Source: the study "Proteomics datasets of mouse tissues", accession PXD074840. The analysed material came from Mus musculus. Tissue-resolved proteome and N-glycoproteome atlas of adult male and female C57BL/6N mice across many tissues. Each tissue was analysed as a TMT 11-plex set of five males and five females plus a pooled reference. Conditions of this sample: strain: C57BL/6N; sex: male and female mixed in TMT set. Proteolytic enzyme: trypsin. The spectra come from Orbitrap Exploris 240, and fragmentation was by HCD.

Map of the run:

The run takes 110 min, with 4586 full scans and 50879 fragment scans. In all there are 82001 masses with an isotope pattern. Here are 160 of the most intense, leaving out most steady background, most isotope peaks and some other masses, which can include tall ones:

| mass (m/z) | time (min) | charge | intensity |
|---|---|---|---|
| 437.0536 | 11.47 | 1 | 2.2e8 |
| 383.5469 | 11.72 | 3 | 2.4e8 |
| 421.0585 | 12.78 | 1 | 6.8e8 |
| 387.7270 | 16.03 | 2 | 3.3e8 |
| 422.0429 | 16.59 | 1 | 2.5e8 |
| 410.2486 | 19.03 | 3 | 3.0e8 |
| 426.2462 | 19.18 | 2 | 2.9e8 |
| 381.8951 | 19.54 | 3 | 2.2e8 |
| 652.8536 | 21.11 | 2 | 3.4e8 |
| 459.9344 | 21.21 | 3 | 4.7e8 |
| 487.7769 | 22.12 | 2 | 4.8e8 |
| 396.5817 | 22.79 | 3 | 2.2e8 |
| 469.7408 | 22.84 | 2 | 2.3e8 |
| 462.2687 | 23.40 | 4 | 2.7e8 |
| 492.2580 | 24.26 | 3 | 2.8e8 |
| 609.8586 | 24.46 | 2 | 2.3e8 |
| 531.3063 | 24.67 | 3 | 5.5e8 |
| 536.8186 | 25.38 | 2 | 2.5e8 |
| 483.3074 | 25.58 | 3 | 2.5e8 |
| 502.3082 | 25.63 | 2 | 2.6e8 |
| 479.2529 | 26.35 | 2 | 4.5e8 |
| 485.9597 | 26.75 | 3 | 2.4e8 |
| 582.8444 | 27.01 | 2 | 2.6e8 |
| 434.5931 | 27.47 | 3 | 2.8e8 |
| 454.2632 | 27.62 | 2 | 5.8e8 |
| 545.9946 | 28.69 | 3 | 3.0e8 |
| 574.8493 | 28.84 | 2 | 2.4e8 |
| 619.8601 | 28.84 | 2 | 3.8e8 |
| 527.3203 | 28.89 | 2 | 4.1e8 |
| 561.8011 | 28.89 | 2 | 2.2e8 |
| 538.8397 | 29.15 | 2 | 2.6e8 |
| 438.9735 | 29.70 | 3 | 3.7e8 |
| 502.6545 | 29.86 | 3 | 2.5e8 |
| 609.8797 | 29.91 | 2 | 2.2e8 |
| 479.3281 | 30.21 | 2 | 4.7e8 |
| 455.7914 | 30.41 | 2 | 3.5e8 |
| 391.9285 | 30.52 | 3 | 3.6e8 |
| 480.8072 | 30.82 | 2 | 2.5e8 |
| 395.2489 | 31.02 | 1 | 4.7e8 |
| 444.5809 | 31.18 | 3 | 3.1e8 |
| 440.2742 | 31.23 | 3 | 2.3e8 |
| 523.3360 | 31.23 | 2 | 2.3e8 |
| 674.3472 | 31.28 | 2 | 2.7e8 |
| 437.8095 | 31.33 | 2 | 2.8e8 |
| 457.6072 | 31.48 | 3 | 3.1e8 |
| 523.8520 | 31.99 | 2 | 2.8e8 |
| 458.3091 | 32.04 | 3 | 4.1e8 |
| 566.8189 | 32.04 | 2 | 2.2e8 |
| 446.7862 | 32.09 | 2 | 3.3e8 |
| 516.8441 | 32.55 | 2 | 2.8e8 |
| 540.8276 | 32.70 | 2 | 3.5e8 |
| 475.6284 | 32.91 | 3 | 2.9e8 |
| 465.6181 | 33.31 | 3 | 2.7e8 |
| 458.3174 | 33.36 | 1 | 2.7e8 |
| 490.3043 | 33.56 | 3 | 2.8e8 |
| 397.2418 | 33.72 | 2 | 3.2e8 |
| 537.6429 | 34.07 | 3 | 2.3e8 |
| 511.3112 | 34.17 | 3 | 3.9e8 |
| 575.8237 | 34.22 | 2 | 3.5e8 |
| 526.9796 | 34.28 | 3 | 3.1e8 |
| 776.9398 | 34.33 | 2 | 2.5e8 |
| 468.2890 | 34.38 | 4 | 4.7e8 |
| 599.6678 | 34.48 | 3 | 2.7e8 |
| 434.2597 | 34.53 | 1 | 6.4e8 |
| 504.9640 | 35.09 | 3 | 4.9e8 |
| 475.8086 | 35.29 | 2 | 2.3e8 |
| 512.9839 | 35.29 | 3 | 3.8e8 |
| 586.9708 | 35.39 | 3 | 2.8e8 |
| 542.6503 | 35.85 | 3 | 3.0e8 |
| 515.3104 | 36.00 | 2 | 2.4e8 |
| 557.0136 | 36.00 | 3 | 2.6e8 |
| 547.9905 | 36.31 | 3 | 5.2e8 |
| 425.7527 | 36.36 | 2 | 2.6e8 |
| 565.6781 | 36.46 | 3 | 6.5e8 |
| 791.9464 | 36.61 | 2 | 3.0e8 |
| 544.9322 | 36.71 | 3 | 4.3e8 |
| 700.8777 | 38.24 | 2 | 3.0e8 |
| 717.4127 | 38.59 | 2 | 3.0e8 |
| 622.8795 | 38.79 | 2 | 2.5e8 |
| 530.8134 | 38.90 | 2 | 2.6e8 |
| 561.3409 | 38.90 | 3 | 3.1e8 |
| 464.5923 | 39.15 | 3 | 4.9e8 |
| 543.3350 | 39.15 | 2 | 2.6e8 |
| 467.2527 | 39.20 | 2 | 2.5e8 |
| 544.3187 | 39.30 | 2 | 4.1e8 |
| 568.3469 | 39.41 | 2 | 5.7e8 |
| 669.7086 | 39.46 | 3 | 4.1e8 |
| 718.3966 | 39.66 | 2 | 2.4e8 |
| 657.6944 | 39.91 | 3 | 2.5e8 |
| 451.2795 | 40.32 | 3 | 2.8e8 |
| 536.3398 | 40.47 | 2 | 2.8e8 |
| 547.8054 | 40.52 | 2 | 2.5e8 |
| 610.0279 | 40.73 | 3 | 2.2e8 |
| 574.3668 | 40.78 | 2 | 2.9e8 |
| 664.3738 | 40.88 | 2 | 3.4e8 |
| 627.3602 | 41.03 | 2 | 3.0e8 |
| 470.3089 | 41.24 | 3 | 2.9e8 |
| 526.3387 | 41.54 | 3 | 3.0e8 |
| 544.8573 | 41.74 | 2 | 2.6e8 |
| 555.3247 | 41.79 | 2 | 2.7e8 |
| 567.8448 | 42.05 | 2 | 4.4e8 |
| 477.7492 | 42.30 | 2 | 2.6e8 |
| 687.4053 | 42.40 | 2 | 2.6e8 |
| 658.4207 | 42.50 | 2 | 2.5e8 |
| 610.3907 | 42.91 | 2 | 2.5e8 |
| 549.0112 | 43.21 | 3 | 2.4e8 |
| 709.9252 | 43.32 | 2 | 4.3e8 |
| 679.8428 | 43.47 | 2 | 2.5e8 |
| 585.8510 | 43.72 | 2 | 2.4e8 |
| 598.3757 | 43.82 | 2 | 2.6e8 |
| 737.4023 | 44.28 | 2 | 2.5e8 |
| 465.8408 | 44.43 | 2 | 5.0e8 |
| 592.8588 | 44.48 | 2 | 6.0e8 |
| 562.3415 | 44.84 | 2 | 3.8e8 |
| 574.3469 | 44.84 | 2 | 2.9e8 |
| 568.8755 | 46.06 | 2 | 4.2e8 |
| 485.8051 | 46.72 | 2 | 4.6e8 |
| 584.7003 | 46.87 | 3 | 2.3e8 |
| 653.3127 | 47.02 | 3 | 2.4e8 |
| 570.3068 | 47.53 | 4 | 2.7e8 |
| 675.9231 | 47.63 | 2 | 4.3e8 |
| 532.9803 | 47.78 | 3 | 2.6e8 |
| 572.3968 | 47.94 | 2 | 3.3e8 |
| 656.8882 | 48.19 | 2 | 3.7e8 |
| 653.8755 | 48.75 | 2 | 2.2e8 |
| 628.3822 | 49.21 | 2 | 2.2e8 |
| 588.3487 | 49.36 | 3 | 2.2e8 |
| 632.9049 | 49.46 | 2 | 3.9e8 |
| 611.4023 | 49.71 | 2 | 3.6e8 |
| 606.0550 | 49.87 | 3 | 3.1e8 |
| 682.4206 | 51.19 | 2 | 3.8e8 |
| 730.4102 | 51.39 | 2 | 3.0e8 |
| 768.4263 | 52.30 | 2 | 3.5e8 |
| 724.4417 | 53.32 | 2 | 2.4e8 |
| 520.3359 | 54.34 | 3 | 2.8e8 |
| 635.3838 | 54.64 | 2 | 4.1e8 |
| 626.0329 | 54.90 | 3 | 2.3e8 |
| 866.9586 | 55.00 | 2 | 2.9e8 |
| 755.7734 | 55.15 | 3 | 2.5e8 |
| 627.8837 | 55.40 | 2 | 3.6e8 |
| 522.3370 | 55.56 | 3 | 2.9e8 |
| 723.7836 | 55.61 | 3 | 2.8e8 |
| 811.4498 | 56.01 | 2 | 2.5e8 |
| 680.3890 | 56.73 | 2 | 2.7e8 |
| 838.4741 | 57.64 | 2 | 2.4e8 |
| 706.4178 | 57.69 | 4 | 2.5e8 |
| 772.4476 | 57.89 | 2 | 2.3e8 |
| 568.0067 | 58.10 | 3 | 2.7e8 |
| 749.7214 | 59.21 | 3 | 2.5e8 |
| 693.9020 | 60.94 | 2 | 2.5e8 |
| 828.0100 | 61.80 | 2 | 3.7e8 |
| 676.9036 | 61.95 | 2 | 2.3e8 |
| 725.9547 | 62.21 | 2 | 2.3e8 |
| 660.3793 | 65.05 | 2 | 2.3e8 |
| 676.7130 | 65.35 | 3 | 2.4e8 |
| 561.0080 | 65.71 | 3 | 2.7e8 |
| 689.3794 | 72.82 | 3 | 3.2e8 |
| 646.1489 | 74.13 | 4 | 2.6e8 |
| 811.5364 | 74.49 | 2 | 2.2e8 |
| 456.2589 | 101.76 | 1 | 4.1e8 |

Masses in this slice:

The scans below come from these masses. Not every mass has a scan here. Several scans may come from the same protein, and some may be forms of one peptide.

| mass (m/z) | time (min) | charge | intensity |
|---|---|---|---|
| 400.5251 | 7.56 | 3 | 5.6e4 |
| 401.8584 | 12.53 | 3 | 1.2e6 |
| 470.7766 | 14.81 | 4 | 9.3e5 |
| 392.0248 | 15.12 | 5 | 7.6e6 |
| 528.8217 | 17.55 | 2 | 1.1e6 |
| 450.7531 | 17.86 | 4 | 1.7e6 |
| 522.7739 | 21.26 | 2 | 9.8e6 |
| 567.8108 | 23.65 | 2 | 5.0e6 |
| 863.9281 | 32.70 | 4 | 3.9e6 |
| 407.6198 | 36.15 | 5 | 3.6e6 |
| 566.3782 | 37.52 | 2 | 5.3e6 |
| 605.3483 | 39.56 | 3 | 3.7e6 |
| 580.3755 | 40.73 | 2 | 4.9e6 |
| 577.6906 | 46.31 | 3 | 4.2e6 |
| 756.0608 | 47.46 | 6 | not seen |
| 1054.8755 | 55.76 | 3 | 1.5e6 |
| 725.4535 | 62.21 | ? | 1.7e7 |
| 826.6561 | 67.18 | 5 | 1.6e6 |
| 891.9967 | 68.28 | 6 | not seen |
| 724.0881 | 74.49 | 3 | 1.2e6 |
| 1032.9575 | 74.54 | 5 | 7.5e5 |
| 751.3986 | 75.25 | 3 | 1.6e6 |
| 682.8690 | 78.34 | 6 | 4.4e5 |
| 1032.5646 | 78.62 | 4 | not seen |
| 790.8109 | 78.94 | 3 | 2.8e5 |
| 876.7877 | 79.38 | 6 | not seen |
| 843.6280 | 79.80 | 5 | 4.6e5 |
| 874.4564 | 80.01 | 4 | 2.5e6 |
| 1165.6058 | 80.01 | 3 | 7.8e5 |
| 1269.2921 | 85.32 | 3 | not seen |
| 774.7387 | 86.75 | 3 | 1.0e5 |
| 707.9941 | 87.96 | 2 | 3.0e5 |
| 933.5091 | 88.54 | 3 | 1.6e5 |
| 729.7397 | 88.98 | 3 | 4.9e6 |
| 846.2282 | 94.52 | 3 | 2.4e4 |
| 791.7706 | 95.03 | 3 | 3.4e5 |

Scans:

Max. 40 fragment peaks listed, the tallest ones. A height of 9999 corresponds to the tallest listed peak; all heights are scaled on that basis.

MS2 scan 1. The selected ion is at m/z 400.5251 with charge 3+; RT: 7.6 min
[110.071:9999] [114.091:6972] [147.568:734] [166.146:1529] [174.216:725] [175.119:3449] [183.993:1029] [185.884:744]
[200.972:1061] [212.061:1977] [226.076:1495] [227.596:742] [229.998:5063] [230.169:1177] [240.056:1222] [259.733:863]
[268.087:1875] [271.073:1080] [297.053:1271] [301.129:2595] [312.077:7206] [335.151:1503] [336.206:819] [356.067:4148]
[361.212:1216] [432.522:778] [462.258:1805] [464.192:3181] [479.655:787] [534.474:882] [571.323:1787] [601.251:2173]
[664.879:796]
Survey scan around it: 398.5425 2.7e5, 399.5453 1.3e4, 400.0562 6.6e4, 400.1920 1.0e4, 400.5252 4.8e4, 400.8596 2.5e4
Fragment annotation:
175.12,y1
335.15,y2
464.19,y3
601.25,y4
301.13,y4 2+
361.21,b1
462.26,b2
571.32,a3
110.07,imm(H)
230.17,whole tag
Proposed peptides:
1. [TMT6plex]-MTHHEC[Carbamidomethyl]R 0.99

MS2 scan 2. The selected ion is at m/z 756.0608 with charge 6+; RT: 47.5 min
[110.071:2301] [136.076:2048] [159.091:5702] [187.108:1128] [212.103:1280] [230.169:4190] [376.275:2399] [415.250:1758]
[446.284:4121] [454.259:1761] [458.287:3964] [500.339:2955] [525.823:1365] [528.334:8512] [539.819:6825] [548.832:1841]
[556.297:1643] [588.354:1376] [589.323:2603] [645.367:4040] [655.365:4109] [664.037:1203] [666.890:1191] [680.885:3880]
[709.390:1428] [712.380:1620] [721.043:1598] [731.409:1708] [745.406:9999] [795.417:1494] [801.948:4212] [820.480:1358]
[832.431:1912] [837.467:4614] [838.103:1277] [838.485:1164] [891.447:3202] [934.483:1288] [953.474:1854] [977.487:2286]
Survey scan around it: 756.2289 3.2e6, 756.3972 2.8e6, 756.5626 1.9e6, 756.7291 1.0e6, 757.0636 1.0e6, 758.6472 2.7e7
Fragment annotation:
446.28,y5 2+
709.39,y13 3+
795.42,y15 3+
838.10,y16 3+
891.45,y17 3+
953.47,y18 3+
458.29,b4 2+
539.82,b5 2+
645.37,b7 2+
680.89,b8 2+
745.41,b9 2+
801.95,b10 2+
837.47,b11 2+
212.10,internal-PN
110.07,imm(H)
136.08,imm(Y)
159.09,imm(W)
230.17,whole tag
Proposed peptides:
1. [TMT6plex]-EAQK[TMT6plex]YPNAELAWC[Carbamidomethyl]QEEHK[TMT6plex]NQGYYDYVK[TMT6plex]PR 0.90

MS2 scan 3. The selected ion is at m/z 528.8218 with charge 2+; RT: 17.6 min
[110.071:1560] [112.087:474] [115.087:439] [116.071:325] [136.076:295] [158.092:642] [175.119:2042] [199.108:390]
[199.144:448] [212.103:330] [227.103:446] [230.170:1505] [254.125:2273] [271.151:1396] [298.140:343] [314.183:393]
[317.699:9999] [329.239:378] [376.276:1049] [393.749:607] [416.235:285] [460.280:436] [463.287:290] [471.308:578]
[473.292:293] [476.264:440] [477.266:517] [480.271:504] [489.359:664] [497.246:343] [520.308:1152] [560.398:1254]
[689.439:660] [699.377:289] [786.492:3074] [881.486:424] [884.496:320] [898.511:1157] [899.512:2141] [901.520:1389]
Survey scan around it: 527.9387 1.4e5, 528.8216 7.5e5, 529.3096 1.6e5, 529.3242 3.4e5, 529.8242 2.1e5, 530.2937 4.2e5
Fragment annotation:
376.28,y1
489.36,y2
560.40,y3
689.44,y4
786.49,y5
393.75,y5 2+
271.15,b2
497.25,b4
463.29,y6-NH3 2+
254.13,b2-NH3
520.31,parent-NH3 2+
298.14,internal-PEA
112.09,imm(R-NH3)
230.17,whole tag
Proposed peptides:
1. NRPEALK[TMT6plex] 0.99

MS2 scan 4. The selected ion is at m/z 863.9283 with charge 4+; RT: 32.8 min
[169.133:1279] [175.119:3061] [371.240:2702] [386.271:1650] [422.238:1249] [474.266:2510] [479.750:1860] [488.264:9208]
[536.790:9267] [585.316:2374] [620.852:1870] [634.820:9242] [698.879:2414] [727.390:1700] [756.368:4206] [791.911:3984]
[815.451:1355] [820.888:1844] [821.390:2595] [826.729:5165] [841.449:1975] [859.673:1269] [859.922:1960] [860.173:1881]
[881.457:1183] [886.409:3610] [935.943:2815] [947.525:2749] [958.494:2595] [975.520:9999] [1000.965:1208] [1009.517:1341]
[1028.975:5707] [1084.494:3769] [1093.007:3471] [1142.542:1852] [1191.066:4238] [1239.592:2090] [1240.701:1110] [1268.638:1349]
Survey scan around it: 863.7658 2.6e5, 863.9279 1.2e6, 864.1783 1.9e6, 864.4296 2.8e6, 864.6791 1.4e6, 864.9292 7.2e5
Fragment annotation:
175.12,y1
371.24,y3
1268.64,y12
634.82,y12 2+
756.37,y15 2+
820.89,y16 2+
886.41,y17 2+
935.94,y18 2+
1028.98,y20 2+
1093.01,y21 2+
1142.54,y22 2+
1191.07,y23 2+
1239.59,y24 2+
826.73,y24 3+
386.27,b1
975.52,b6
488.26,b6 2+
536.79,b7 2+
585.32,b8 2+
698.88,b10 2+
727.39,b11 2+
791.91,b12 2+
881.46,y8-NH3
1009.52,y10-NH3
1084.49,y21-NH3 2+
422.24,b5-H2O 2+
958.49,b6-NH3
479.75,b6-NH3 2+
947.53,a6
859.67,parent-NH3 4+
821.39,y16 2+ isotope
859.92,parent-NH3 4+ isotope
860.17,parent-NH3 4+ 2nd isotope
Proposed peptides:
1. [TMT6plex]-RPQYSNPPVQGEVMEGADNQGAGEQGRPVR 0.99

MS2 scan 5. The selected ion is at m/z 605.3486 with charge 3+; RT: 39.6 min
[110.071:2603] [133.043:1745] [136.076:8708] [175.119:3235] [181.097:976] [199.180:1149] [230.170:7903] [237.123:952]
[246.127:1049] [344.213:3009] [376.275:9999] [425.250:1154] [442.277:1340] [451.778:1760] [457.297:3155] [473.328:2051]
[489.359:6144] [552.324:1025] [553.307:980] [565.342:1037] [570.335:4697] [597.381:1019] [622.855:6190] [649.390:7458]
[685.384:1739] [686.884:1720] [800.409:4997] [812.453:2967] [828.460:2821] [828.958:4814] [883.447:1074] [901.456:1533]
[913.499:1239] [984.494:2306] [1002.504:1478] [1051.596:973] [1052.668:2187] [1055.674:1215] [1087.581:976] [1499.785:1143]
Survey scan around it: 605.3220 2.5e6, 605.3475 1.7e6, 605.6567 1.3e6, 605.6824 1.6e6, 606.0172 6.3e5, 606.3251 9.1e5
Fragment annotation:
175.12,y1
442.28,y4
570.34,y5
451.78,b3 2+
565.34,b5 2+
622.86,b6 2+
686.88,b7 2+
425.25,y4-NH3
553.31,y5-NH3
230.17,whole tag
Proposed peptides:
1. [TMT6plex]-WK[TMT6plex]EVQDQPGLR 0.99

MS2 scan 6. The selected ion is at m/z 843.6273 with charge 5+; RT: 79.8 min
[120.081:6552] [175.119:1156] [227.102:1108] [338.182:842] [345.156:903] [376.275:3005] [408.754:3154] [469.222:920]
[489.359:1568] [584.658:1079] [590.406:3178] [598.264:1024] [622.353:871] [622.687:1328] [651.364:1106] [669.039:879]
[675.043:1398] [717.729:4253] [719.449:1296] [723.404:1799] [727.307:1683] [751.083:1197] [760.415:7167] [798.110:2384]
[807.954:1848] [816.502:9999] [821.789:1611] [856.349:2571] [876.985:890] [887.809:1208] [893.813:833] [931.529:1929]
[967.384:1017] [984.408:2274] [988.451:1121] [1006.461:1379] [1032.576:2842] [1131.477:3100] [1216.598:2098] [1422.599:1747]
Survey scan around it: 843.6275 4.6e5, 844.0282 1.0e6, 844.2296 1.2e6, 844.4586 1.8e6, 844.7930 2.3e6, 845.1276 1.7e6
Fragment annotation:
175.12,y1
338.18,y2
469.22,y3
598.26,y4
727.31,y5
856.35,y6
984.41,y7
1131.48,y8
1422.60,y11
807.95,b10 2+
584.66,b11 3+
622.35,b12 3+
651.36,b13 3+
675.04,b14 3+
717.73,b15 3+
760.42,b16 3+
798.11,b17 3+
821.79,b18 3+
893.81,b20 3+
967.38,y7-NH3
120.08,imm(F)
622.69,b12 3+ isotope
Proposed peptides:
1. [TMT6plex]-VVFEK[TMT6plex]PFGHDHLSAQQLASELGSFFQEEEMYR 0.99

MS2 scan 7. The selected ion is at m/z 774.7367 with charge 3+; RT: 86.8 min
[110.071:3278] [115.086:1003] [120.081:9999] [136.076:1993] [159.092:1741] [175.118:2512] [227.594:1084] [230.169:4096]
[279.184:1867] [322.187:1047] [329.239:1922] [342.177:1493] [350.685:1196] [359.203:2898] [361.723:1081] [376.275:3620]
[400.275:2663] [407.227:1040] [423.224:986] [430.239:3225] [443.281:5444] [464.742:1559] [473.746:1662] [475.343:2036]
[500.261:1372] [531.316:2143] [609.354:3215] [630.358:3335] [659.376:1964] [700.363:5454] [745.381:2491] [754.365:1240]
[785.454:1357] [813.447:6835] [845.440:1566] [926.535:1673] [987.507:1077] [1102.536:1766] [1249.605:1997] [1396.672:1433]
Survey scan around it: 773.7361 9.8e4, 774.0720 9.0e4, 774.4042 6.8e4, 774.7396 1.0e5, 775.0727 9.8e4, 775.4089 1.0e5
Fragment annotation:
175.12,y1
359.20,y3
430.24,y4
630.36,y6
745.38,y7
987.51,y9
1102.54,y10
1249.61,y11
1396.67,y12
443.28,b3
700.36,b5
813.45,b6
926.54,b7
342.18,y3-NH3
785.45,a6
120.08,imm(F)
230.17,whole tag
Proposed peptides:
1. [TMT6plex]-AAAPC[Carbamidomethyl]IIFFDELDSLAPSR 0.99

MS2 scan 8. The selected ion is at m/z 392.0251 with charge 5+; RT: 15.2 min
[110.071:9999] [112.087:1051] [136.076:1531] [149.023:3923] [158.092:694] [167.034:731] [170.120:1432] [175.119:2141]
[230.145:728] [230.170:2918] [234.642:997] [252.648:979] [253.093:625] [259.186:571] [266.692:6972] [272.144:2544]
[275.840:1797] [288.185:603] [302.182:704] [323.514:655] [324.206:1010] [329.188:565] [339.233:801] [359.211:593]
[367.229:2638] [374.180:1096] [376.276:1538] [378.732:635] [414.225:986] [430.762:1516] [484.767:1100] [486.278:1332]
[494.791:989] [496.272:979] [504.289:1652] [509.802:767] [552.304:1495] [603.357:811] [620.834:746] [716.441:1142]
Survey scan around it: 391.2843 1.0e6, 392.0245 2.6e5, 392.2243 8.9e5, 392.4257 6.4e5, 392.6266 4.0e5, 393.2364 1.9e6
Fragment annotation:
175.12,y1
266.69,y2 2+
324.21,y3 2+
430.76,y5 2+
494.79,y6 2+
552.30,y7 2+
620.83,y8 2+
414.23,y8 3+
367.23,b1
504.29,b2
252.65,b2 2+
603.36,b3
302.18,b3 2+
716.44,b4
484.77,b6 2+
323.51,b6 3+
158.09,y1-NH3
486.28,b2-H2O
339.23,a1
253.09,internal-HD
110.07,imm(H)
112.09,imm(R-NH3)
230.17,whole tag
Proposed peptides:
1. [TMT6plex]-HHVLHDQNVDK[TMT6plex]R 0.99

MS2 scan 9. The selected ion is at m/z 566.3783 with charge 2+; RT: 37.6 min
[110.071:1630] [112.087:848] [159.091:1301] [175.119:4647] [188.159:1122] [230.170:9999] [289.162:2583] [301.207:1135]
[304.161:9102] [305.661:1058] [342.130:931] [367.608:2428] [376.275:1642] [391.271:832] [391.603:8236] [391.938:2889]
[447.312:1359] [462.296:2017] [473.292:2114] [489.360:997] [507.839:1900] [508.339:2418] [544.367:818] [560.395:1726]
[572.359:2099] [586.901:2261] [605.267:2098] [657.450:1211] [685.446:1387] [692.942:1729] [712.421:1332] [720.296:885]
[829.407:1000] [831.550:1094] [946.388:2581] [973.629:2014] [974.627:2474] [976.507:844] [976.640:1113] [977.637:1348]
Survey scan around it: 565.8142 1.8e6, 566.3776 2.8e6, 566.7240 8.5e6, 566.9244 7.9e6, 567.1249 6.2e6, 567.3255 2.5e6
Fragment annotation:
376.28,y1
447.31,y2
560.40,y3
831.55,y6
301.21,b1
473.29,b3
572.36,b4
685.45,b5
544.37,a4
657.45,a5
230.17,whole tag
Proposed peptides:
1. [TMT6plex]-ATAVLAK[TMT6plex] 0.90

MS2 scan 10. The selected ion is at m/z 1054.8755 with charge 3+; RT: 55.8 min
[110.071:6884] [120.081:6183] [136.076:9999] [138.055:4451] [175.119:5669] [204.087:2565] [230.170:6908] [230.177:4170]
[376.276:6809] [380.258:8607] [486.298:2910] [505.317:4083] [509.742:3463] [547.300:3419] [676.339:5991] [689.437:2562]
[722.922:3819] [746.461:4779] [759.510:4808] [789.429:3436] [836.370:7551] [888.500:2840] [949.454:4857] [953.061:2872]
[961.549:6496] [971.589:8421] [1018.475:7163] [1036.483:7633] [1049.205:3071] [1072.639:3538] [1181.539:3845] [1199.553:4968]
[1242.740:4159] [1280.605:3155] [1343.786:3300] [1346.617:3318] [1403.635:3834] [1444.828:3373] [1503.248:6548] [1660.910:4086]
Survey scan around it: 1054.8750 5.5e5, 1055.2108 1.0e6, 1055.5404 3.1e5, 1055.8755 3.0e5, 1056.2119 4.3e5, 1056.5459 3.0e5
Fragment annotation:
175.12,y1
759.51,y4
380.26,y4 2+
971.59,y6
486.30,y6 2+
1072.64,y7
1242.74,y9
1343.79,y10
1444.83,y11
722.92,y11 2+
1660.91,y13
547.30,b3
676.34,b4
836.37,b5
949.45,b6
1036.48,b7
1199.55,b8
1346.62,b9
1403.64,b10
1018.48,b7-H2O
1181.54,b8-H2O
1049.21,parent-NH3 3+
120.08,imm(F)
136.08,imm(Y)
230.17,whole tag
Proposed peptides:
1. [TMT6plex]-STEEC[Carbamidomethyl]LSYFGVSETTGLTPDQVK[TMT6plex]R 0.99

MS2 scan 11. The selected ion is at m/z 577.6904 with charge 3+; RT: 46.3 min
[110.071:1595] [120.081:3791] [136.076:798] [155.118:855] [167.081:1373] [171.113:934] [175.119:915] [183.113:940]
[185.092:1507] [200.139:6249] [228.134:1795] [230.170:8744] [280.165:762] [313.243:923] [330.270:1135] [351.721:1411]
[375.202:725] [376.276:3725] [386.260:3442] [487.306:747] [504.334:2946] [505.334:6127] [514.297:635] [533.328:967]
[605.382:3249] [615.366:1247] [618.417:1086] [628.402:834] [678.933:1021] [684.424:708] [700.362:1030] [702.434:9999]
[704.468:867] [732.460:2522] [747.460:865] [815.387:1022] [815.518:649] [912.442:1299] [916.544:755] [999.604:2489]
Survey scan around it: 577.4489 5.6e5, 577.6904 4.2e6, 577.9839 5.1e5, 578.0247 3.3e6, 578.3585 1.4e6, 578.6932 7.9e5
Fragment annotation:
376.28,y1
504.33,y2
605.38,y3
702.43,y4
351.72,y4 2+
815.52,y5
999.60,y7
678.93,y8 2+
228.13,b2
375.20,b3
732.46,b4
916.54,b6
487.31,y2-NH3
684.42,y4-H2O
200.14,a2
704.47,a4
167.08,internal-PS-H2O
185.09,internal-PS
505.33,internal-FK[TMT6plex]
618.42,internal-LFK[TMT6plex]
120.08,imm(F)
230.17,whole tag
Proposed peptides:
1. NLFK[TMT6plex]PSLPTQK[TMT6plex] 0.99

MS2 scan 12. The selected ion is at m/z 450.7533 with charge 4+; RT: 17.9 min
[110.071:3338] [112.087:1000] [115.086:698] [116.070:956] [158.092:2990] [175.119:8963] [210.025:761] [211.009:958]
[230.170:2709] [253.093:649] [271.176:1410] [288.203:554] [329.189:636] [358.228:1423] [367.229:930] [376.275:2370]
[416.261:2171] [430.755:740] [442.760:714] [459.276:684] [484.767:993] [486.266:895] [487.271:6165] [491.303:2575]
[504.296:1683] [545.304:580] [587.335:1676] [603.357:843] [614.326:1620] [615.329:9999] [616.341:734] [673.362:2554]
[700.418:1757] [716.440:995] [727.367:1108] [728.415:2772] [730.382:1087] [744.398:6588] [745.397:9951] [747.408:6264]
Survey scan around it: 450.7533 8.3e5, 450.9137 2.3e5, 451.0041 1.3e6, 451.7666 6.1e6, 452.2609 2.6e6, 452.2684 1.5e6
Against scan 8, this peptide measures about 156.11 Da lighter. Shared peaks include that scan's b1, b3, b4 and b6 2+.
Fragment annotation:
376.28,y1
491.30,y2
367.23,b1
603.36,b3
716.44,b4
484.77,b6 2+
110.07,imm(H)
230.17,whole tag
Proposed peptides:
1. [TMT6plex]-HHVLHDQNVDK[TMT6plex] 0.90

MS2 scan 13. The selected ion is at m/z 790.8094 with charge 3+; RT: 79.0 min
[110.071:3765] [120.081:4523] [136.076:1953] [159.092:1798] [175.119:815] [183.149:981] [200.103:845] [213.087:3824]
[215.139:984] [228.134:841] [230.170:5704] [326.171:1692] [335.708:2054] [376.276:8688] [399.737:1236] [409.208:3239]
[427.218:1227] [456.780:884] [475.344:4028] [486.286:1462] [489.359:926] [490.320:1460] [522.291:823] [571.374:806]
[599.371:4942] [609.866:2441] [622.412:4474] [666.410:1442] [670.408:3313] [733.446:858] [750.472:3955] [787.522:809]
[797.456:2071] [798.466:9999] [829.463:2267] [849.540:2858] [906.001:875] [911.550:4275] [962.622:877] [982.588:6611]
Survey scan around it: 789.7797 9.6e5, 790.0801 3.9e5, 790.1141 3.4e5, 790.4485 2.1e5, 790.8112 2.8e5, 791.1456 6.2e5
Fragment annotation:
376.28,y1
475.34,y2
622.41,y3
750.47,y4
849.54,y5
962.62,y6
486.29,b3
599.37,b4
670.41,b5
798.47,b6
911.55,b7
982.59,b8
733.45,y4-NH3
571.37,a4
200.10,internal-AQ
213.09,internal-PD
215.14,internal-LT
228.13,internal-VQ
326.17,internal-PDL
427.22,internal-PDLT
120.08,imm(F)
230.17,whole tag
Proposed peptides:
1. [TMT6plex]-QAGLAQIAPDLTLVQFVK[TMT6plex] 0.99

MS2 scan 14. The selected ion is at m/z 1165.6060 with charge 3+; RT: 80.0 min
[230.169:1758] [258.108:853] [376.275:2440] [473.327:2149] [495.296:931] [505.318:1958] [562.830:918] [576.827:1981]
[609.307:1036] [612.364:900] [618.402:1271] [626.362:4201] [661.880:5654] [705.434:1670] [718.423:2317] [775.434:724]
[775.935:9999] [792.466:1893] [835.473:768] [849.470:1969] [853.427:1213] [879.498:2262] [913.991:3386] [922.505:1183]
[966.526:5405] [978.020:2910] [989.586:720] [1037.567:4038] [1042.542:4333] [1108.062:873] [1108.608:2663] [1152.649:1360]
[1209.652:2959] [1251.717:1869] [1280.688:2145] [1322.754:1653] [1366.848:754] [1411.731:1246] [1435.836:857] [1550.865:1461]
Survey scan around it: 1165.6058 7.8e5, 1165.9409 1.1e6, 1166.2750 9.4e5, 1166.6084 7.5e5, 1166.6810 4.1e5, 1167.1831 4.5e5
Fragment annotation:
376.28,y1
505.32,y2
618.40,y3
705.43,y4
792.47,y5
879.50,y6
966.53,y7
1037.57,y8
1108.61,y9
1209.65,y10
1280.69,y11
1411.73,y12
989.59,b4
495.30,b4 2+
1152.65,b5
576.83,b5 2+
1251.72,b6
626.36,b6 2+
1322.75,b7
661.88,b7 2+
1435.84,b8
718.42,b8 2+
1550.87,b9
775.94,b9 2+
849.47,b10 2+
913.99,b11 2+
978.02,b12 2+
1042.54,b13 2+
1108.06,b14 2+
775.43,y5-NH3
258.11,internal-EQ
230.17,whole tag
Proposed peptides:
1. [TMT6plex]-EK[TMT6plex]LC[Carbamidomethyl]YVALDFEQEMATAASSSSLEK[TMT6plex] 0.98

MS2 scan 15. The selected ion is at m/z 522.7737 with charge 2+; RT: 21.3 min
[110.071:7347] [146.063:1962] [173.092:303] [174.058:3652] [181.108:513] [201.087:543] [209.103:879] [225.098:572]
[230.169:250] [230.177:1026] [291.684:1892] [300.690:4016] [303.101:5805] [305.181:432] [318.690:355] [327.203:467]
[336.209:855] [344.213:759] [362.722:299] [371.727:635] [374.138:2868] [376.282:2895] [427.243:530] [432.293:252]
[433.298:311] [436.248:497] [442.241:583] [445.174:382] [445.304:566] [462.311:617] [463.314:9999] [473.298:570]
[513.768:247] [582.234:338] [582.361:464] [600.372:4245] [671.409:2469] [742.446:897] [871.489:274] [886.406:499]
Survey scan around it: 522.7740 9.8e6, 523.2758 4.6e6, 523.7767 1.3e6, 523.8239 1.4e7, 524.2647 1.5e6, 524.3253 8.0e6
Fragment annotation:
376.28,y1
463.31,y2
600.37,y3
671.41,y4
336.21,y4 2+
742.45,y5
371.73,y5 2+
871.49,y6
436.25,y6 2+
174.06,b1
303.10,b2
374.14,b3
445.17,b4
582.23,b5
445.30,y2-H2O
582.36,y3-H2O
327.20,y4-H2O 2+
362.72,y5-H2O 2+
427.24,y6-H2O 2+
146.06,a1
513.77,parent-H2O 2+
173.09,internal-EA-CO
181.11,internal-AH-CO
201.09,internal-EA
209.10,internal-AH
225.10,internal-HS
110.07,imm(H)
Proposed peptides:
1. [Acetyl]-MEAAHSK[TMT6plex] 0.90

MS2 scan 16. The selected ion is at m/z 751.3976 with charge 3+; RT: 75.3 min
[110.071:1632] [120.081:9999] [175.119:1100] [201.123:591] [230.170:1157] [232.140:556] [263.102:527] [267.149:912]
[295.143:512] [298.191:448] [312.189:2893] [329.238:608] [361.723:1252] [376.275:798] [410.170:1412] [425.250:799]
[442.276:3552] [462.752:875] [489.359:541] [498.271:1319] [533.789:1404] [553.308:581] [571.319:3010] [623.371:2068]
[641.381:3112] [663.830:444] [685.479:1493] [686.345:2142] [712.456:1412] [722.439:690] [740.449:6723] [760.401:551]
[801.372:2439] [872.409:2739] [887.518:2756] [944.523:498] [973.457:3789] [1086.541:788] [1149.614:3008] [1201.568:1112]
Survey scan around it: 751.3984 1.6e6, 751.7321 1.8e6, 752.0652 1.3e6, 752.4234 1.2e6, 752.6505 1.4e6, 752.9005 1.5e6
Fragment annotation:
175.12,y1
267.15,y4 2+
872.41,y8-NH3
120.08,imm(F)
230.17,whole tag
Proposed peptides:
1. [TMT6plex]-QAAAPQQAAAPEPTSAFNPR 0.40
2. [TMT6plex]-AQTPLFTAVSHGHLEC[Carbamidomethyl]VR 0.10
The fragments do not clearly separate these candidates.

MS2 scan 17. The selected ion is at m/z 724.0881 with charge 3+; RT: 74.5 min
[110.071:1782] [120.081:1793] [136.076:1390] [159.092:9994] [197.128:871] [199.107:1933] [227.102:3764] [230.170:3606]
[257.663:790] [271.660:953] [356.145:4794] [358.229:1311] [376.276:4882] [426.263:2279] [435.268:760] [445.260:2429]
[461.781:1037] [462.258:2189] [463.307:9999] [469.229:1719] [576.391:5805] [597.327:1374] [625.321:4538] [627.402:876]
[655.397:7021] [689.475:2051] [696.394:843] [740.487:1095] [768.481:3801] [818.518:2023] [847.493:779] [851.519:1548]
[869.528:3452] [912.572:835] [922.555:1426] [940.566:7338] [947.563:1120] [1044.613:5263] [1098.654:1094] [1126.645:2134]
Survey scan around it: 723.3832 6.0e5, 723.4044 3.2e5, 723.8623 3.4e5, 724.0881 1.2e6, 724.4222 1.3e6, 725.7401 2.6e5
Fragment annotation:
376.28,y1
463.31,y2
576.39,y3
689.48,y4
818.52,y5
947.56,y6
1044.61,y7
358.23,b1
445.26,b2
655.40,b4
768.48,b5
869.53,b6
940.57,b7
1126.65,b8
851.52,b6-H2O
922.56,b7-H2O
627.40,a4
740.49,a5
912.57,a7
1098.65,a8
199.11,internal-PE-CO
227.10,internal-PE
356.15,internal-PEE
469.23,internal-PEEL
159.09,imm(W)
230.17,whole tag
Proposed peptides:
1. [TMT6plex]-QSPLITAWPEELISK[TMT6plex] 0.99

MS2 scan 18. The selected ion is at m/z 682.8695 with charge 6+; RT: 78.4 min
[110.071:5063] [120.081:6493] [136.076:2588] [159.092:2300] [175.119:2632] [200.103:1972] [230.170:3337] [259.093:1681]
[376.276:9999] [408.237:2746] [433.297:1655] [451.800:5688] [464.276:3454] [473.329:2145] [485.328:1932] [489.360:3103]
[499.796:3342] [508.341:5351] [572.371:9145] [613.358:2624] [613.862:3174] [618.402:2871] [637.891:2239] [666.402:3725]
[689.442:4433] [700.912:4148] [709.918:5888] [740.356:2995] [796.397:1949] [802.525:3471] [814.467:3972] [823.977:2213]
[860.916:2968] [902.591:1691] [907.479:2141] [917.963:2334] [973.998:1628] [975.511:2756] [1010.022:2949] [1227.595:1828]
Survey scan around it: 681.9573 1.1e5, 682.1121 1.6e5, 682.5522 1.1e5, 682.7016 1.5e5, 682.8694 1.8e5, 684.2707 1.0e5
Fragment annotation:
175.12,y1
975.51,y8
1227.60,y10
796.40,y13 2+
860.92,y14 2+
974.00,y16 2+
902.59,b4
451.80,b4 2+
508.34,b5 2+
572.37,b6 2+
637.89,b7 2+
666.40,b8 2+
709.92,b9 2+
823.98,b11 2+
408.24,y3-NH3
700.91,b9-H2O 2+
200.10,internal-QA
259.09,internal-EE
110.07,imm(H)
230.17,whole tag
Proposed peptides:
1. [TMT6plex]-K[TMT6plex]MALIQMGSVEEAVQALIELHNHDLGENHHLR as its M+1 isotope 0.90

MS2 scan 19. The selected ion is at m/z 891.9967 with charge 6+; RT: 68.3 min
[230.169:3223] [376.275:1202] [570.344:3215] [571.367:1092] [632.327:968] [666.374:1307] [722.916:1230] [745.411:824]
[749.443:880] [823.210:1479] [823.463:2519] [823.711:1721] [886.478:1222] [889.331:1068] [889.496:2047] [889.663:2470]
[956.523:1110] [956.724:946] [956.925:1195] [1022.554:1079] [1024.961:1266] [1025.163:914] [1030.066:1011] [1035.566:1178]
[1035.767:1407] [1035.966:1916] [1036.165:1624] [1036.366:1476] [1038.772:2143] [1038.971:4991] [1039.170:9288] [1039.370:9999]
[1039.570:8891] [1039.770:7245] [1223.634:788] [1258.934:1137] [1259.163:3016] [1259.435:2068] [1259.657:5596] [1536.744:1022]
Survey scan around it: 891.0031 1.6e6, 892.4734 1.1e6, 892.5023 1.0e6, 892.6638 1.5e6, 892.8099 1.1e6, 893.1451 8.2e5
Fragment annotation: nothing assigned
Proposed peptides: unknown

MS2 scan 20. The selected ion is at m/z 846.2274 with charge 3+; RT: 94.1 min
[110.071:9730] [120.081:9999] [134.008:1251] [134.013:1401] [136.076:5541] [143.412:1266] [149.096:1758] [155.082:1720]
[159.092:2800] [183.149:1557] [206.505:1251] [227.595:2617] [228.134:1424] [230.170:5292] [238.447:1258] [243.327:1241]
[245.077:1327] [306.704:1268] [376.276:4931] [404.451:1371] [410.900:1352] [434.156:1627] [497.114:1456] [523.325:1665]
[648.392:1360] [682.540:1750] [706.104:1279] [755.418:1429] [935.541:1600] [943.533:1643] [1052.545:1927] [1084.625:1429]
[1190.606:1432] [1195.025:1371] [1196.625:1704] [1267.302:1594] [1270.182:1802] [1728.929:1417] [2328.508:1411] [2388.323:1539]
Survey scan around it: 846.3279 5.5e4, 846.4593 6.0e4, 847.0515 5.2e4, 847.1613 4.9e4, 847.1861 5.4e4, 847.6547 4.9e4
Fragment annotation: nothing assigned
Proposed peptides: no peptide assigned

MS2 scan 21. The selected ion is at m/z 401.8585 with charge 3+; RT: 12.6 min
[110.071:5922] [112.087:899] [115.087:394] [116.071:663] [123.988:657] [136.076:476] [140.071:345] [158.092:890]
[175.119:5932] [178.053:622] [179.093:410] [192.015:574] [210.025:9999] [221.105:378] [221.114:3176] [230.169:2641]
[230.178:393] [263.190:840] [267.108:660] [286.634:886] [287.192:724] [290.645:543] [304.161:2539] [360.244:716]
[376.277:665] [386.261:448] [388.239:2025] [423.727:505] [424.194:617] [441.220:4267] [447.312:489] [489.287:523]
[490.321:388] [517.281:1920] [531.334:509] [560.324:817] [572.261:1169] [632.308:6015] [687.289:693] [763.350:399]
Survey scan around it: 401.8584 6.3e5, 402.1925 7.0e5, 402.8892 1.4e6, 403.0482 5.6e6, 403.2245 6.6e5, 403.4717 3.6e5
Fragment annotation:
175.12,y1
304.16,y2
441.22,y3
221.11,y3 2+
572.26,y4
286.63,y4 2+
687.29,y5
287.19,b1
388.24,b2
517.28,b3
632.31,b4
763.35,b5
158.09,y1-NH3
424.19,y3-NH3
360.24,a2
489.29,a3
267.11,internal-HE
110.07,imm(H)
112.09,imm(R-NH3)
230.17,whole tag
Proposed peptides:
1. [TMT6plex]-GTEDMHER 0.99

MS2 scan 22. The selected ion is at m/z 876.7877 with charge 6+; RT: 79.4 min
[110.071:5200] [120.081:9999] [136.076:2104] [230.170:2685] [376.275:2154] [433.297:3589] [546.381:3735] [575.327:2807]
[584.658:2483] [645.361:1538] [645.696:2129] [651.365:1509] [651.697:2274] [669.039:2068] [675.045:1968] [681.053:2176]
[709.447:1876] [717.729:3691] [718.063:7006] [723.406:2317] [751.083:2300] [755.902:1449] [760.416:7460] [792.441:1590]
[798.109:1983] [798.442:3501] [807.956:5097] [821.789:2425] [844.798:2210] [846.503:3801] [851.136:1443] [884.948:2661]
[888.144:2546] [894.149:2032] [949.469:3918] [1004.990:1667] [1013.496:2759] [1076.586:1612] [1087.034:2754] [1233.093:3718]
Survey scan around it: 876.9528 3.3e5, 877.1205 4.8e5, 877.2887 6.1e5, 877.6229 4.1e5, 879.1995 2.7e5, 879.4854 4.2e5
Relative to scan 6, this peptide measures about 1041.58 Da heavier. The peaks in common include that scan's b10 2+, b11 3+, b13 3+, b14 3+, b15 3+, b16 3+, b17 3+ and b18 3+.
Fragment annotation:
376.28,y1
433.30,y2
546.38,y3
709.45,y4
846.50,y5
755.90,y10 2+
884.95,y12 2+
949.47,y13 2+
1013.50,y14 2+
1087.03,y15 2+
807.96,b10 2+
584.66,b11 3+
651.37,b13 3+
675.05,b14 3+
717.73,b15 3+
760.42,b16 3+
798.11,b17 3+
821.79,b18 3+
1004.99,y14-NH3 2+
110.07,imm(H)
120.08,imm(F)
136.08,imm(Y)
230.17,whole tag
651.70,b13 3+ isotope
718.06,b15 3+ isotope
798.44,b17 3+ isotope
Proposed peptides:
1. [TMT6plex]-VVFEK[TMT6plex]PFGHDHLSAQQLASELGSFFQEEEMYRVDHYLGK[TMT6plex] 0.90

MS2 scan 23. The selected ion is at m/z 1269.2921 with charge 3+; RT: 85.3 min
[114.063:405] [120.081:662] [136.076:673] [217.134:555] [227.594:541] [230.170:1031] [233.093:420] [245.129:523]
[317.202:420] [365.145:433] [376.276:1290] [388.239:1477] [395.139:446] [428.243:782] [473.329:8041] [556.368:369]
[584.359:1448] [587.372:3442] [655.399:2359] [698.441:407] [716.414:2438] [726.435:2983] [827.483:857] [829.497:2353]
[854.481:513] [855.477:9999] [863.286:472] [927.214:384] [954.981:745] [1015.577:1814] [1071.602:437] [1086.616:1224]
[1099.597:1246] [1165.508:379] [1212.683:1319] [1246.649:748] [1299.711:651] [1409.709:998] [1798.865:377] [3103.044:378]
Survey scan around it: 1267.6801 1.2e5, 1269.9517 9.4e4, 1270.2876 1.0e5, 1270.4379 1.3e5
Fragment annotation:
376.28,y1
473.33,y2
587.37,y3
716.41,y4
829.50,y5
1015.58,y6
1086.62,y7
1246.65,y8
1409.71,y9
317.20,b1
388.24,b2
584.36,b4
655.40,b5
726.44,b6
855.48,b7
1099.60,b9
1212.68,b10
1299.71,b11
556.37,a4
698.44,a6
827.48,a7
1071.60,a9
217.13,internal-PF-CO
245.13,internal-PF
365.15,internal-SNY
395.14,internal-YC[Carbamidomethyl]A
120.08,imm(F)
136.08,imm(Y)
230.17,whole tag
Proposed peptides:
1. [TMT6plex]-SAPVAAEPFLSGTSSNYVEEMYC[Carbamidomethyl]AWLENPK[TMT6plex] 0.99

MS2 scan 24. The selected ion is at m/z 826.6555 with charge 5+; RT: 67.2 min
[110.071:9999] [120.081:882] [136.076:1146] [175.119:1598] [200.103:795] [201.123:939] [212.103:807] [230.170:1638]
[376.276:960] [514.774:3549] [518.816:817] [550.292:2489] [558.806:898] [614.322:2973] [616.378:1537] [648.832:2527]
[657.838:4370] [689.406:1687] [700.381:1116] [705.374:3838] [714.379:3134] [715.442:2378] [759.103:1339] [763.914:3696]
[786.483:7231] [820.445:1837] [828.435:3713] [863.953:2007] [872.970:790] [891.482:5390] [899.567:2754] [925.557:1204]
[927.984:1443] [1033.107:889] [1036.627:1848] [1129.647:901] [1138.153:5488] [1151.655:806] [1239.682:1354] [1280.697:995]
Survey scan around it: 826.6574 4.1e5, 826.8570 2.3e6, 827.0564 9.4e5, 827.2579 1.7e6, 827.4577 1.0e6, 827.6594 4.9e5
Fragment annotation:
175.12,y1
616.38,y5
715.44,y6
786.48,y7
899.57,y8
1036.63,y9
518.82,y9 2+
1151.66,y10
1280.70,y11
925.56,y14 2+
1138.15,y18 2+
759.10,y18 3+
689.41,b5
820.45,b6
891.48,b7
514.77,b8 2+
550.29,b9 2+
614.32,b10 2+
657.84,b11 2+
714.38,b12 2+
763.91,b13 2+
828.44,b14 2+
863.95,b15 2+
927.98,b16 2+
1129.65,y18-NH3 2+
648.83,b11-H2O 2+
705.37,b12-H2O 2+
200.10,internal-AQ
201.12,internal-SL
212.10,internal-PN
110.07,imm(H)
230.17,whole tag
Proposed peptides:
1. [TMT6plex]-SSLATMAHAQSLVEAQPNVDK[TMT6plex]LVEDHLAVQSLIR 0.99

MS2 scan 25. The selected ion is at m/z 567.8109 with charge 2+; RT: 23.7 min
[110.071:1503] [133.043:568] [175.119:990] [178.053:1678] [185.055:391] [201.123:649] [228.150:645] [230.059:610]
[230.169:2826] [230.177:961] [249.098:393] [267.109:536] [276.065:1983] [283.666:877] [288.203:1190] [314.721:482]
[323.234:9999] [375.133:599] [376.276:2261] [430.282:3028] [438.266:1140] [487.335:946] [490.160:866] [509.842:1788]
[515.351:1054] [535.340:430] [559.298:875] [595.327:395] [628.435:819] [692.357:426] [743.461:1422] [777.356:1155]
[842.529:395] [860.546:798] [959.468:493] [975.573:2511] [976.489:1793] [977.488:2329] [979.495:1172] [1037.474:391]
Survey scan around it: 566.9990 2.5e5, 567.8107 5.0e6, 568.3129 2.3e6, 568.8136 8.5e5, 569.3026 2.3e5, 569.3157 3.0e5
Fragment annotation:
376.28,y1
430.28,y5 2+
276.07,b2
375.13,b3
490.16,b4
515.35,y2-NH3
628.44,y3-NH3
743.46,y4-NH3
842.53,y5-NH3
133.04,a1
559.30,parent-NH3 2+
230.17,whole tag
Proposed peptides:
1. C[Carbamidomethyl]DVDIRK[TMT6plex] 0.95

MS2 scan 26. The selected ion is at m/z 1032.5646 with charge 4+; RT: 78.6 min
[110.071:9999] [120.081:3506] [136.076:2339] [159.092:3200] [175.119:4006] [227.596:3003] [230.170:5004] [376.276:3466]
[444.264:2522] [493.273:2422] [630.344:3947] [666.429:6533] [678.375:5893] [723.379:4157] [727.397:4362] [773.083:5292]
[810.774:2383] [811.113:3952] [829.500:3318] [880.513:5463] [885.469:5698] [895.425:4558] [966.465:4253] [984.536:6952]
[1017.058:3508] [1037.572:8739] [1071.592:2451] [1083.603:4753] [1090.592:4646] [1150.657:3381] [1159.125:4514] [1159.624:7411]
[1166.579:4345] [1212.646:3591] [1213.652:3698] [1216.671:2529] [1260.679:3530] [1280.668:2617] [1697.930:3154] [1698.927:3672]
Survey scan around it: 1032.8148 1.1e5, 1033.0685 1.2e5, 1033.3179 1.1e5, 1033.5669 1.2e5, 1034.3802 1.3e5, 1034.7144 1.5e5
Fragment annotation:
175.12,y1
666.43,y6
1037.57,y10
1150.66,y11
1697.93,y16
880.51,b6
1017.06,b14 2+
678.38,b14 3+
1090.59,b15 2+
727.40,b15 3+
1159.13,b16 2+
773.08,b16 3+
810.77,b17 3+
110.07,imm(H)
120.08,imm(F)
136.08,imm(Y)
230.17,whole tag
811.11,b17 3+ isotope
1159.62,b16 2+ isotope
1698.93,y16 isotope
Proposed peptides:
1. [TMT6plex]-LGFYGLHESDLDK[TMT6plex]VFHLPTTTFIGGQEPALPLR 0.90

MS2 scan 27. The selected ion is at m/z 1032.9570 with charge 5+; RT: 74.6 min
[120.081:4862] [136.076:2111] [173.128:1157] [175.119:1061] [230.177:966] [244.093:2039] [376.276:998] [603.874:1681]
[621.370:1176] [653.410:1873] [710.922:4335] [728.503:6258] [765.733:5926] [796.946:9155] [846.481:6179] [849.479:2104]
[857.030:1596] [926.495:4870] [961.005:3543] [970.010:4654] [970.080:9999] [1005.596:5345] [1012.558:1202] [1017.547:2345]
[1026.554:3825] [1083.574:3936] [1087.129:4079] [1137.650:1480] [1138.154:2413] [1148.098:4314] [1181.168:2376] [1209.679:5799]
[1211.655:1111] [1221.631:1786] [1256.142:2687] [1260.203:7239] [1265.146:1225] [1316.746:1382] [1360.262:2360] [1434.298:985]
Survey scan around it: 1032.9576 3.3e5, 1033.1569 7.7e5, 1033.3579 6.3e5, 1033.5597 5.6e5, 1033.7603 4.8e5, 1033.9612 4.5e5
Fragment annotation:
175.12,y1
728.50,y4
857.03,y11 2+
970.08,y13 2+
1005.60,y14 2+
1087.13,y15 2+
1137.65,y16 2+
1181.17,y17 2+
1209.68,y18 2+
1260.20,y19 2+
1316.75,y20 2+
1360.26,y21 2+
621.37,b3
849.48,b5
603.87,b6 2+
653.41,b7 2+
710.92,b8 2+
796.95,b10 2+
846.48,b11 2+
926.50,b12 2+
970.01,b13 2+
1026.55,b14 2+
1083.57,b15 2+
1148.10,b16 2+
1221.63,b17 2+
1265.15,b18 2+
961.01,b13-H2O 2+
1017.55,b14-H2O 2+
1256.14,b18-H2O 2+
244.09,internal-NE
120.08,imm(F)
136.08,imm(Y)
1138.15,y16 2+ isotope
Proposed peptides:
1. [TMT6plex]-MFIIDK[TMT6plex]VDGDVC[Carbamidomethyl]SLNEFSITGSTYAPEGEVLK[TMT6plex]NDK[TMT6plex]PVR 0.99

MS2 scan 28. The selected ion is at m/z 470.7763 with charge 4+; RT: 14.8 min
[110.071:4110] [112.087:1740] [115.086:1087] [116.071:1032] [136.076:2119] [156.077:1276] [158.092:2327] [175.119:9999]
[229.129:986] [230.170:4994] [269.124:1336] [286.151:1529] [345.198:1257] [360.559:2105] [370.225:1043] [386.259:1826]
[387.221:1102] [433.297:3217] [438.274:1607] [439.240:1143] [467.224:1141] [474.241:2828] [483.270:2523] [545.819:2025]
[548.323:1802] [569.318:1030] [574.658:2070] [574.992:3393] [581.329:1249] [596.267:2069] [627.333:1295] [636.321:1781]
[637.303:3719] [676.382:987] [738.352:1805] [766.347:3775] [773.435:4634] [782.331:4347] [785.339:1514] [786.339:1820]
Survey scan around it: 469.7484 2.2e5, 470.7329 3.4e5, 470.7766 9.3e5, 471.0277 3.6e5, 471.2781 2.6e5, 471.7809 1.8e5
Fragment annotation:
433.30,y2
548.32,y3
676.38,y4
773.44,y5
387.22,y5 2+
483.27,b10 3+
636.32,b5-NH3
545.82,b7-NH3 2+
112.09,imm(R-NH3)
230.17,whole tag
Proposed peptides:
1. RRPENPK[TMT6plex]PQDGK[TMT6plex] 0.65

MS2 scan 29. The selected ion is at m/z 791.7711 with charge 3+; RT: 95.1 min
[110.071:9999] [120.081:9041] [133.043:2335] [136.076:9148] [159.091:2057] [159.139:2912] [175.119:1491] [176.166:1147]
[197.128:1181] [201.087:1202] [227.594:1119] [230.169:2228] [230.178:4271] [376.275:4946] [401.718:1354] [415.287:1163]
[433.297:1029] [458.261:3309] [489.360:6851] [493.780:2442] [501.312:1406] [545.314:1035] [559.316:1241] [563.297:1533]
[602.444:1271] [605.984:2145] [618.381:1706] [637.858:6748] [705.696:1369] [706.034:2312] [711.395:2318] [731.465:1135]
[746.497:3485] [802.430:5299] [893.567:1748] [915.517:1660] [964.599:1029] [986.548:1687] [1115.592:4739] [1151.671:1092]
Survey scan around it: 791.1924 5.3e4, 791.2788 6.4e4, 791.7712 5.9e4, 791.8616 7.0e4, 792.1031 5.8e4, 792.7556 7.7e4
Fragment annotation:
376.28,y1
489.36,y2
602.44,y3
746.50,y5
893.57,y6
964.60,y7
545.31,b3
802.43,b5
915.52,b6
986.55,b7
1115.59,b8
201.09,internal-AE
120.08,imm(F)
136.08,imm(Y)
159.09,imm(W)
230.17,whole tag
Proposed peptides:
1. [TMT6plex]-TVDWALAEYMAFGSLLK[TMT6plex] 0.99

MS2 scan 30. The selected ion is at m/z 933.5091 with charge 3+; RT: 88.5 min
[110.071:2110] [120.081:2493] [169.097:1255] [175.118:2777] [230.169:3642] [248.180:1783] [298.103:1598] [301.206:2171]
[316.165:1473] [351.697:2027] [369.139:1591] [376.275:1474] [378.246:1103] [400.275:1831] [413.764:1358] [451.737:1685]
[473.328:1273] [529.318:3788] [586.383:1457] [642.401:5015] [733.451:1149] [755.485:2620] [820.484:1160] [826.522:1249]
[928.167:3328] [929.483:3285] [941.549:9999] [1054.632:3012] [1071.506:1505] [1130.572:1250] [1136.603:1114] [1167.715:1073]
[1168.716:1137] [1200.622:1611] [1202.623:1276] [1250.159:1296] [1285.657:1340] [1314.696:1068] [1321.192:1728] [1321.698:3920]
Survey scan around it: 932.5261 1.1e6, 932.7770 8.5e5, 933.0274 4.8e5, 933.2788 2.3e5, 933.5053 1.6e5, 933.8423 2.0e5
Fragment annotation:
175.12,y1
351.70,y5 2+
451.74,y7 2+
929.48,y16 2+
301.21,b1
400.28,b2
529.32,b3
642.40,b4
755.49,b5
826.52,b6
941.55,b7
1054.63,b8
1167.72,b9
1071.51,y9-NH3
230.17,whole tag
1168.72,b9 isotope
Proposed peptides:
1. [TMT6plex]-AVEILADIIQNSTLGEAEIERER 0.99

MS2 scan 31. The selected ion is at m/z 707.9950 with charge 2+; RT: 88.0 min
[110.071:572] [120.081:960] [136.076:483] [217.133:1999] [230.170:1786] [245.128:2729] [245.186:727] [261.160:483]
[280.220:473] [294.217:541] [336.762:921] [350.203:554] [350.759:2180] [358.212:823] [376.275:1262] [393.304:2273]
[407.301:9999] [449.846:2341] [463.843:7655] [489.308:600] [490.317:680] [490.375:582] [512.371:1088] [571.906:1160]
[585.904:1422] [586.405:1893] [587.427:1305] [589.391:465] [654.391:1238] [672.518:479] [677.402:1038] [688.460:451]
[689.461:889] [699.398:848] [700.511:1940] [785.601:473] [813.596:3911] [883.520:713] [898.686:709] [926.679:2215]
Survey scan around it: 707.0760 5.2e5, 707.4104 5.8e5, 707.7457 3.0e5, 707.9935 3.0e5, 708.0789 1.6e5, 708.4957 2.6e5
Fragment annotation:
245.19,y2
489.31,y4
587.43,b1
700.51,b2
813.60,b3
926.68,b4
463.84,b4 2+
512.37,b5 2+
585.90,b6 2+
672.52,a2
785.60,a3
898.69,a4
358.21,internal-IPF
120.08,imm(F)
230.17,whole tag
586.41,b6 2+ isotope
Proposed peptides:
1. [TMT6plex]-K[TMT6plex]ILIPFLL 0.85

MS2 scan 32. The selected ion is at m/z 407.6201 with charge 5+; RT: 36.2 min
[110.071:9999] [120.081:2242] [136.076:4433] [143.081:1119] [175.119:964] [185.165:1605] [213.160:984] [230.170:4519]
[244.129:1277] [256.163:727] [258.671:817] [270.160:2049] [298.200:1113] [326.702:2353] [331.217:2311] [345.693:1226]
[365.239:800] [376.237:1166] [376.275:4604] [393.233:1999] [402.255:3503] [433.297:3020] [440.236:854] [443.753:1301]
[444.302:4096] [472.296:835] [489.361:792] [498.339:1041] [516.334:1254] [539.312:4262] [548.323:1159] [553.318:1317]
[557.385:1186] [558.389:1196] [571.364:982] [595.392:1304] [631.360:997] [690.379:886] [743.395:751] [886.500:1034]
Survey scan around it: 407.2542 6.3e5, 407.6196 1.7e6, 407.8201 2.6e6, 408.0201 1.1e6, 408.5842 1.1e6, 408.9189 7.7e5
Fragment annotation:
175.12,y1
440.24,y3
553.32,y4
690.38,y5
345.69,y5 2+
886.50,y7
443.75,y7 2+
393.23,b1
365.24,a1
110.07,imm(H)
136.08,imm(Y)
230.17,whole tag
Proposed peptides:
1. [TMT6plex]-YYNIHPMPVHLHQR 0.75

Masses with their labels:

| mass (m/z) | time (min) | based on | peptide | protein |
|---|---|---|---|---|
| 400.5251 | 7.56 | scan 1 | [TMT6plex]-MTHHEC[Carbamidomethyl]R | Rnf213 |
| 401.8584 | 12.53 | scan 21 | [TMT6plex]-GTEDMHER | Slco2b1 |
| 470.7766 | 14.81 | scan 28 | RRPENPK[TMT6plex]PQDGK[TMT6plex] (uncertain) | Ybx1, if the peptide is right |
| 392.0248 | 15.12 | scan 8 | [TMT6plex]-HHVLHDQNVDK[TMT6plex]R | Ogdh |
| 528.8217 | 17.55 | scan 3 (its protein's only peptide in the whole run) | NRPEALK[TMT6plex] | Msrb1 (rests on one peptide) |
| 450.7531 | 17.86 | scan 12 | [TMT6plex]-HHVLHDQNVDK[TMT6plex] | Ogdh |
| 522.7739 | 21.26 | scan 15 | [Acetyl]-MEAAHSK[TMT6plex] | Atp2a1 |
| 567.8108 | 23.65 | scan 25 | C[Carbamidomethyl]DVDIRK[TMT6plex] | Actg1 (or a close relative) |
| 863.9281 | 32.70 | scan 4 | [TMT6plex]-RPQYSNPPVQGEVMEGADNQGAGEQGRPVR | Ybx1 |
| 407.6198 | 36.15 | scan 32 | [TMT6plex]-YYNIHPMPVHLHQR (uncertain) | H6pd, if the peptide is right |
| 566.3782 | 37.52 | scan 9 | [TMT6plex]-ATAVLAK[TMT6plex] | Ube2v1 |
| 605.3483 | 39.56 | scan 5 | [TMT6plex]-WK[TMT6plex]EVQDQPGLR | H6pd |
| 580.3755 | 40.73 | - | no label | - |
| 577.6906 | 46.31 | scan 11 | NLFK[TMT6plex]PSLPTQK[TMT6plex] | H6pd |
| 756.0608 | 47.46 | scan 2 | [TMT6plex]-EAQK[TMT6plex]YPNAELAWC[Carbamidomethyl]QEEHK[TMT6plex]NQGYYDYVK[TMT6plex]PR | Ogdh |
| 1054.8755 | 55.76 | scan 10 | [TMT6plex]-STEEC[Carbamidomethyl]LSYFGVSETTGLTPDQVK[TMT6plex]R | Atp2a1 |
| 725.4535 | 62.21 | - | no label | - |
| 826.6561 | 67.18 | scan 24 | [TMT6plex]-SSLATMAHAQSLVEAQPNVDK[TMT6plex]LVEDHLAVQSLIR | Ogdh |
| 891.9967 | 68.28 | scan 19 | no label | - |
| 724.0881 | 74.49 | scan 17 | [TMT6plex]-QSPLITAWPEELISK[TMT6plex] | H6pd |
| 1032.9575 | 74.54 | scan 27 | [TMT6plex]-MFIIDK[TMT6plex]VDGDVC[Carbamidomethyl]SLNEFSITGSTYAPEGEVLK[TMT6plex]NDK[TMT6plex]PVR | Atp2a1 |
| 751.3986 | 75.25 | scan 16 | [TMT6plex]-QAAAPQQAAAPEPTSAFNPR (only a guess) | Rnf213, if the peptide is right |
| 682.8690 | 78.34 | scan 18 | [TMT6plex]-K[TMT6plex]MALIQMGSVEEAVQALIELHNHDLGENHHLR as its M+1 isotope | Ptbp1 |
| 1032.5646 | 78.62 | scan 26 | [TMT6plex]-LGFYGLHESDLDK[TMT6plex]VFHLPTTTFIGGQEPALPLR | Ogdh |
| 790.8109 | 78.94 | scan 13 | [TMT6plex]-QAGLAQIAPDLTLVQFVK[TMT6plex] | Slco2b1 |
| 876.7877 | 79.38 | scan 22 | [TMT6plex]-VVFEK[TMT6plex]PFGHDHLSAQQLASELGSFFQEEEMYRVDHYLGK[TMT6plex] | H6pd |
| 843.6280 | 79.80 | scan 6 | [TMT6plex]-VVFEK[TMT6plex]PFGHDHLSAQQLASELGSFFQEEEMYR | H6pd |
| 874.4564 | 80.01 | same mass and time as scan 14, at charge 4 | [TMT6plex]-EK[TMT6plex]LC[Carbamidomethyl]YVALDFEQEMATAASSSSLEK[TMT6plex] | Actg1 (or a close relative) |
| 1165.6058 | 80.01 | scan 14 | [TMT6plex]-EK[TMT6plex]LC[Carbamidomethyl]YVALDFEQEMATAASSSSLEK[TMT6plex] | Actg1 (or a close relative) |
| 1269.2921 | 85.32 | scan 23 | [TMT6plex]-SAPVAAEPFLSGTSSNYVEEMYC[Carbamidomethyl]AWLENPK[TMT6plex] | Ogdh |
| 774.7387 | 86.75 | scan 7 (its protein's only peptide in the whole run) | [TMT6plex]-AAAPC[Carbamidomethyl]IIFFDELDSLAPSR | Pex6 (rests on one peptide) |
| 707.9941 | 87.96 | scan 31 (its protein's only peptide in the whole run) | [TMT6plex]-K[TMT6plex]ILIPFLL | Srd5a1 (rests on one peptide) |
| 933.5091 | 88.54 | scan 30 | [TMT6plex]-AVEILADIIQNSTLGEAEIERER | Pmpcb |
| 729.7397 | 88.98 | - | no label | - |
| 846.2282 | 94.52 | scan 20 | no label | - |
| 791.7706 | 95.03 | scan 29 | [TMT6plex]-TVDWALAEYMAFGSLLK[TMT6plex] | Ogdh |

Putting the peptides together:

- Scans 2, 8, 12, 23, 24, 26 and 29: 7 peptides of 2-oxoglutarate dehydrogenase complex component E1 (Ogdh, Q60597). These scans cover residues 41-70, 102-135, 172-204, 650-666, 687-698 and 944-972 of its 1023 residues.
- Scans 5, 6, 11, 17 and 22: 5 peptides of GDH/6PGL endoplasmic bifunctional protein (H6pd, Q8CFX1). These scans cover residues 167-205, 414-435 and 550-564 of its 789 residues. Scan 32 may belong here too.
- Scans 10, 15 and 27: 3 peptides of Sarcoplasmic/endoplasmic reticulum calcium ATPase 1 (Atp2a1, Q8R429). These scans cover residues 1-31 and 366-403 of its 994 residues.
- Scans 13 and 21: 2 peptides of Solute carrier organic anion transporter family member 2B1 (Slco2b1, Q8BXB6). These scans cover residues 11-18 and 330-347 of its 683 residues.
- Scans 14 and 25: 2 peptides of Actin, cytoplasmic 2 (Actg1, P63260). These scans cover residues 214-238 and 285-291 of its 375 residues. Each could also come from a close relative.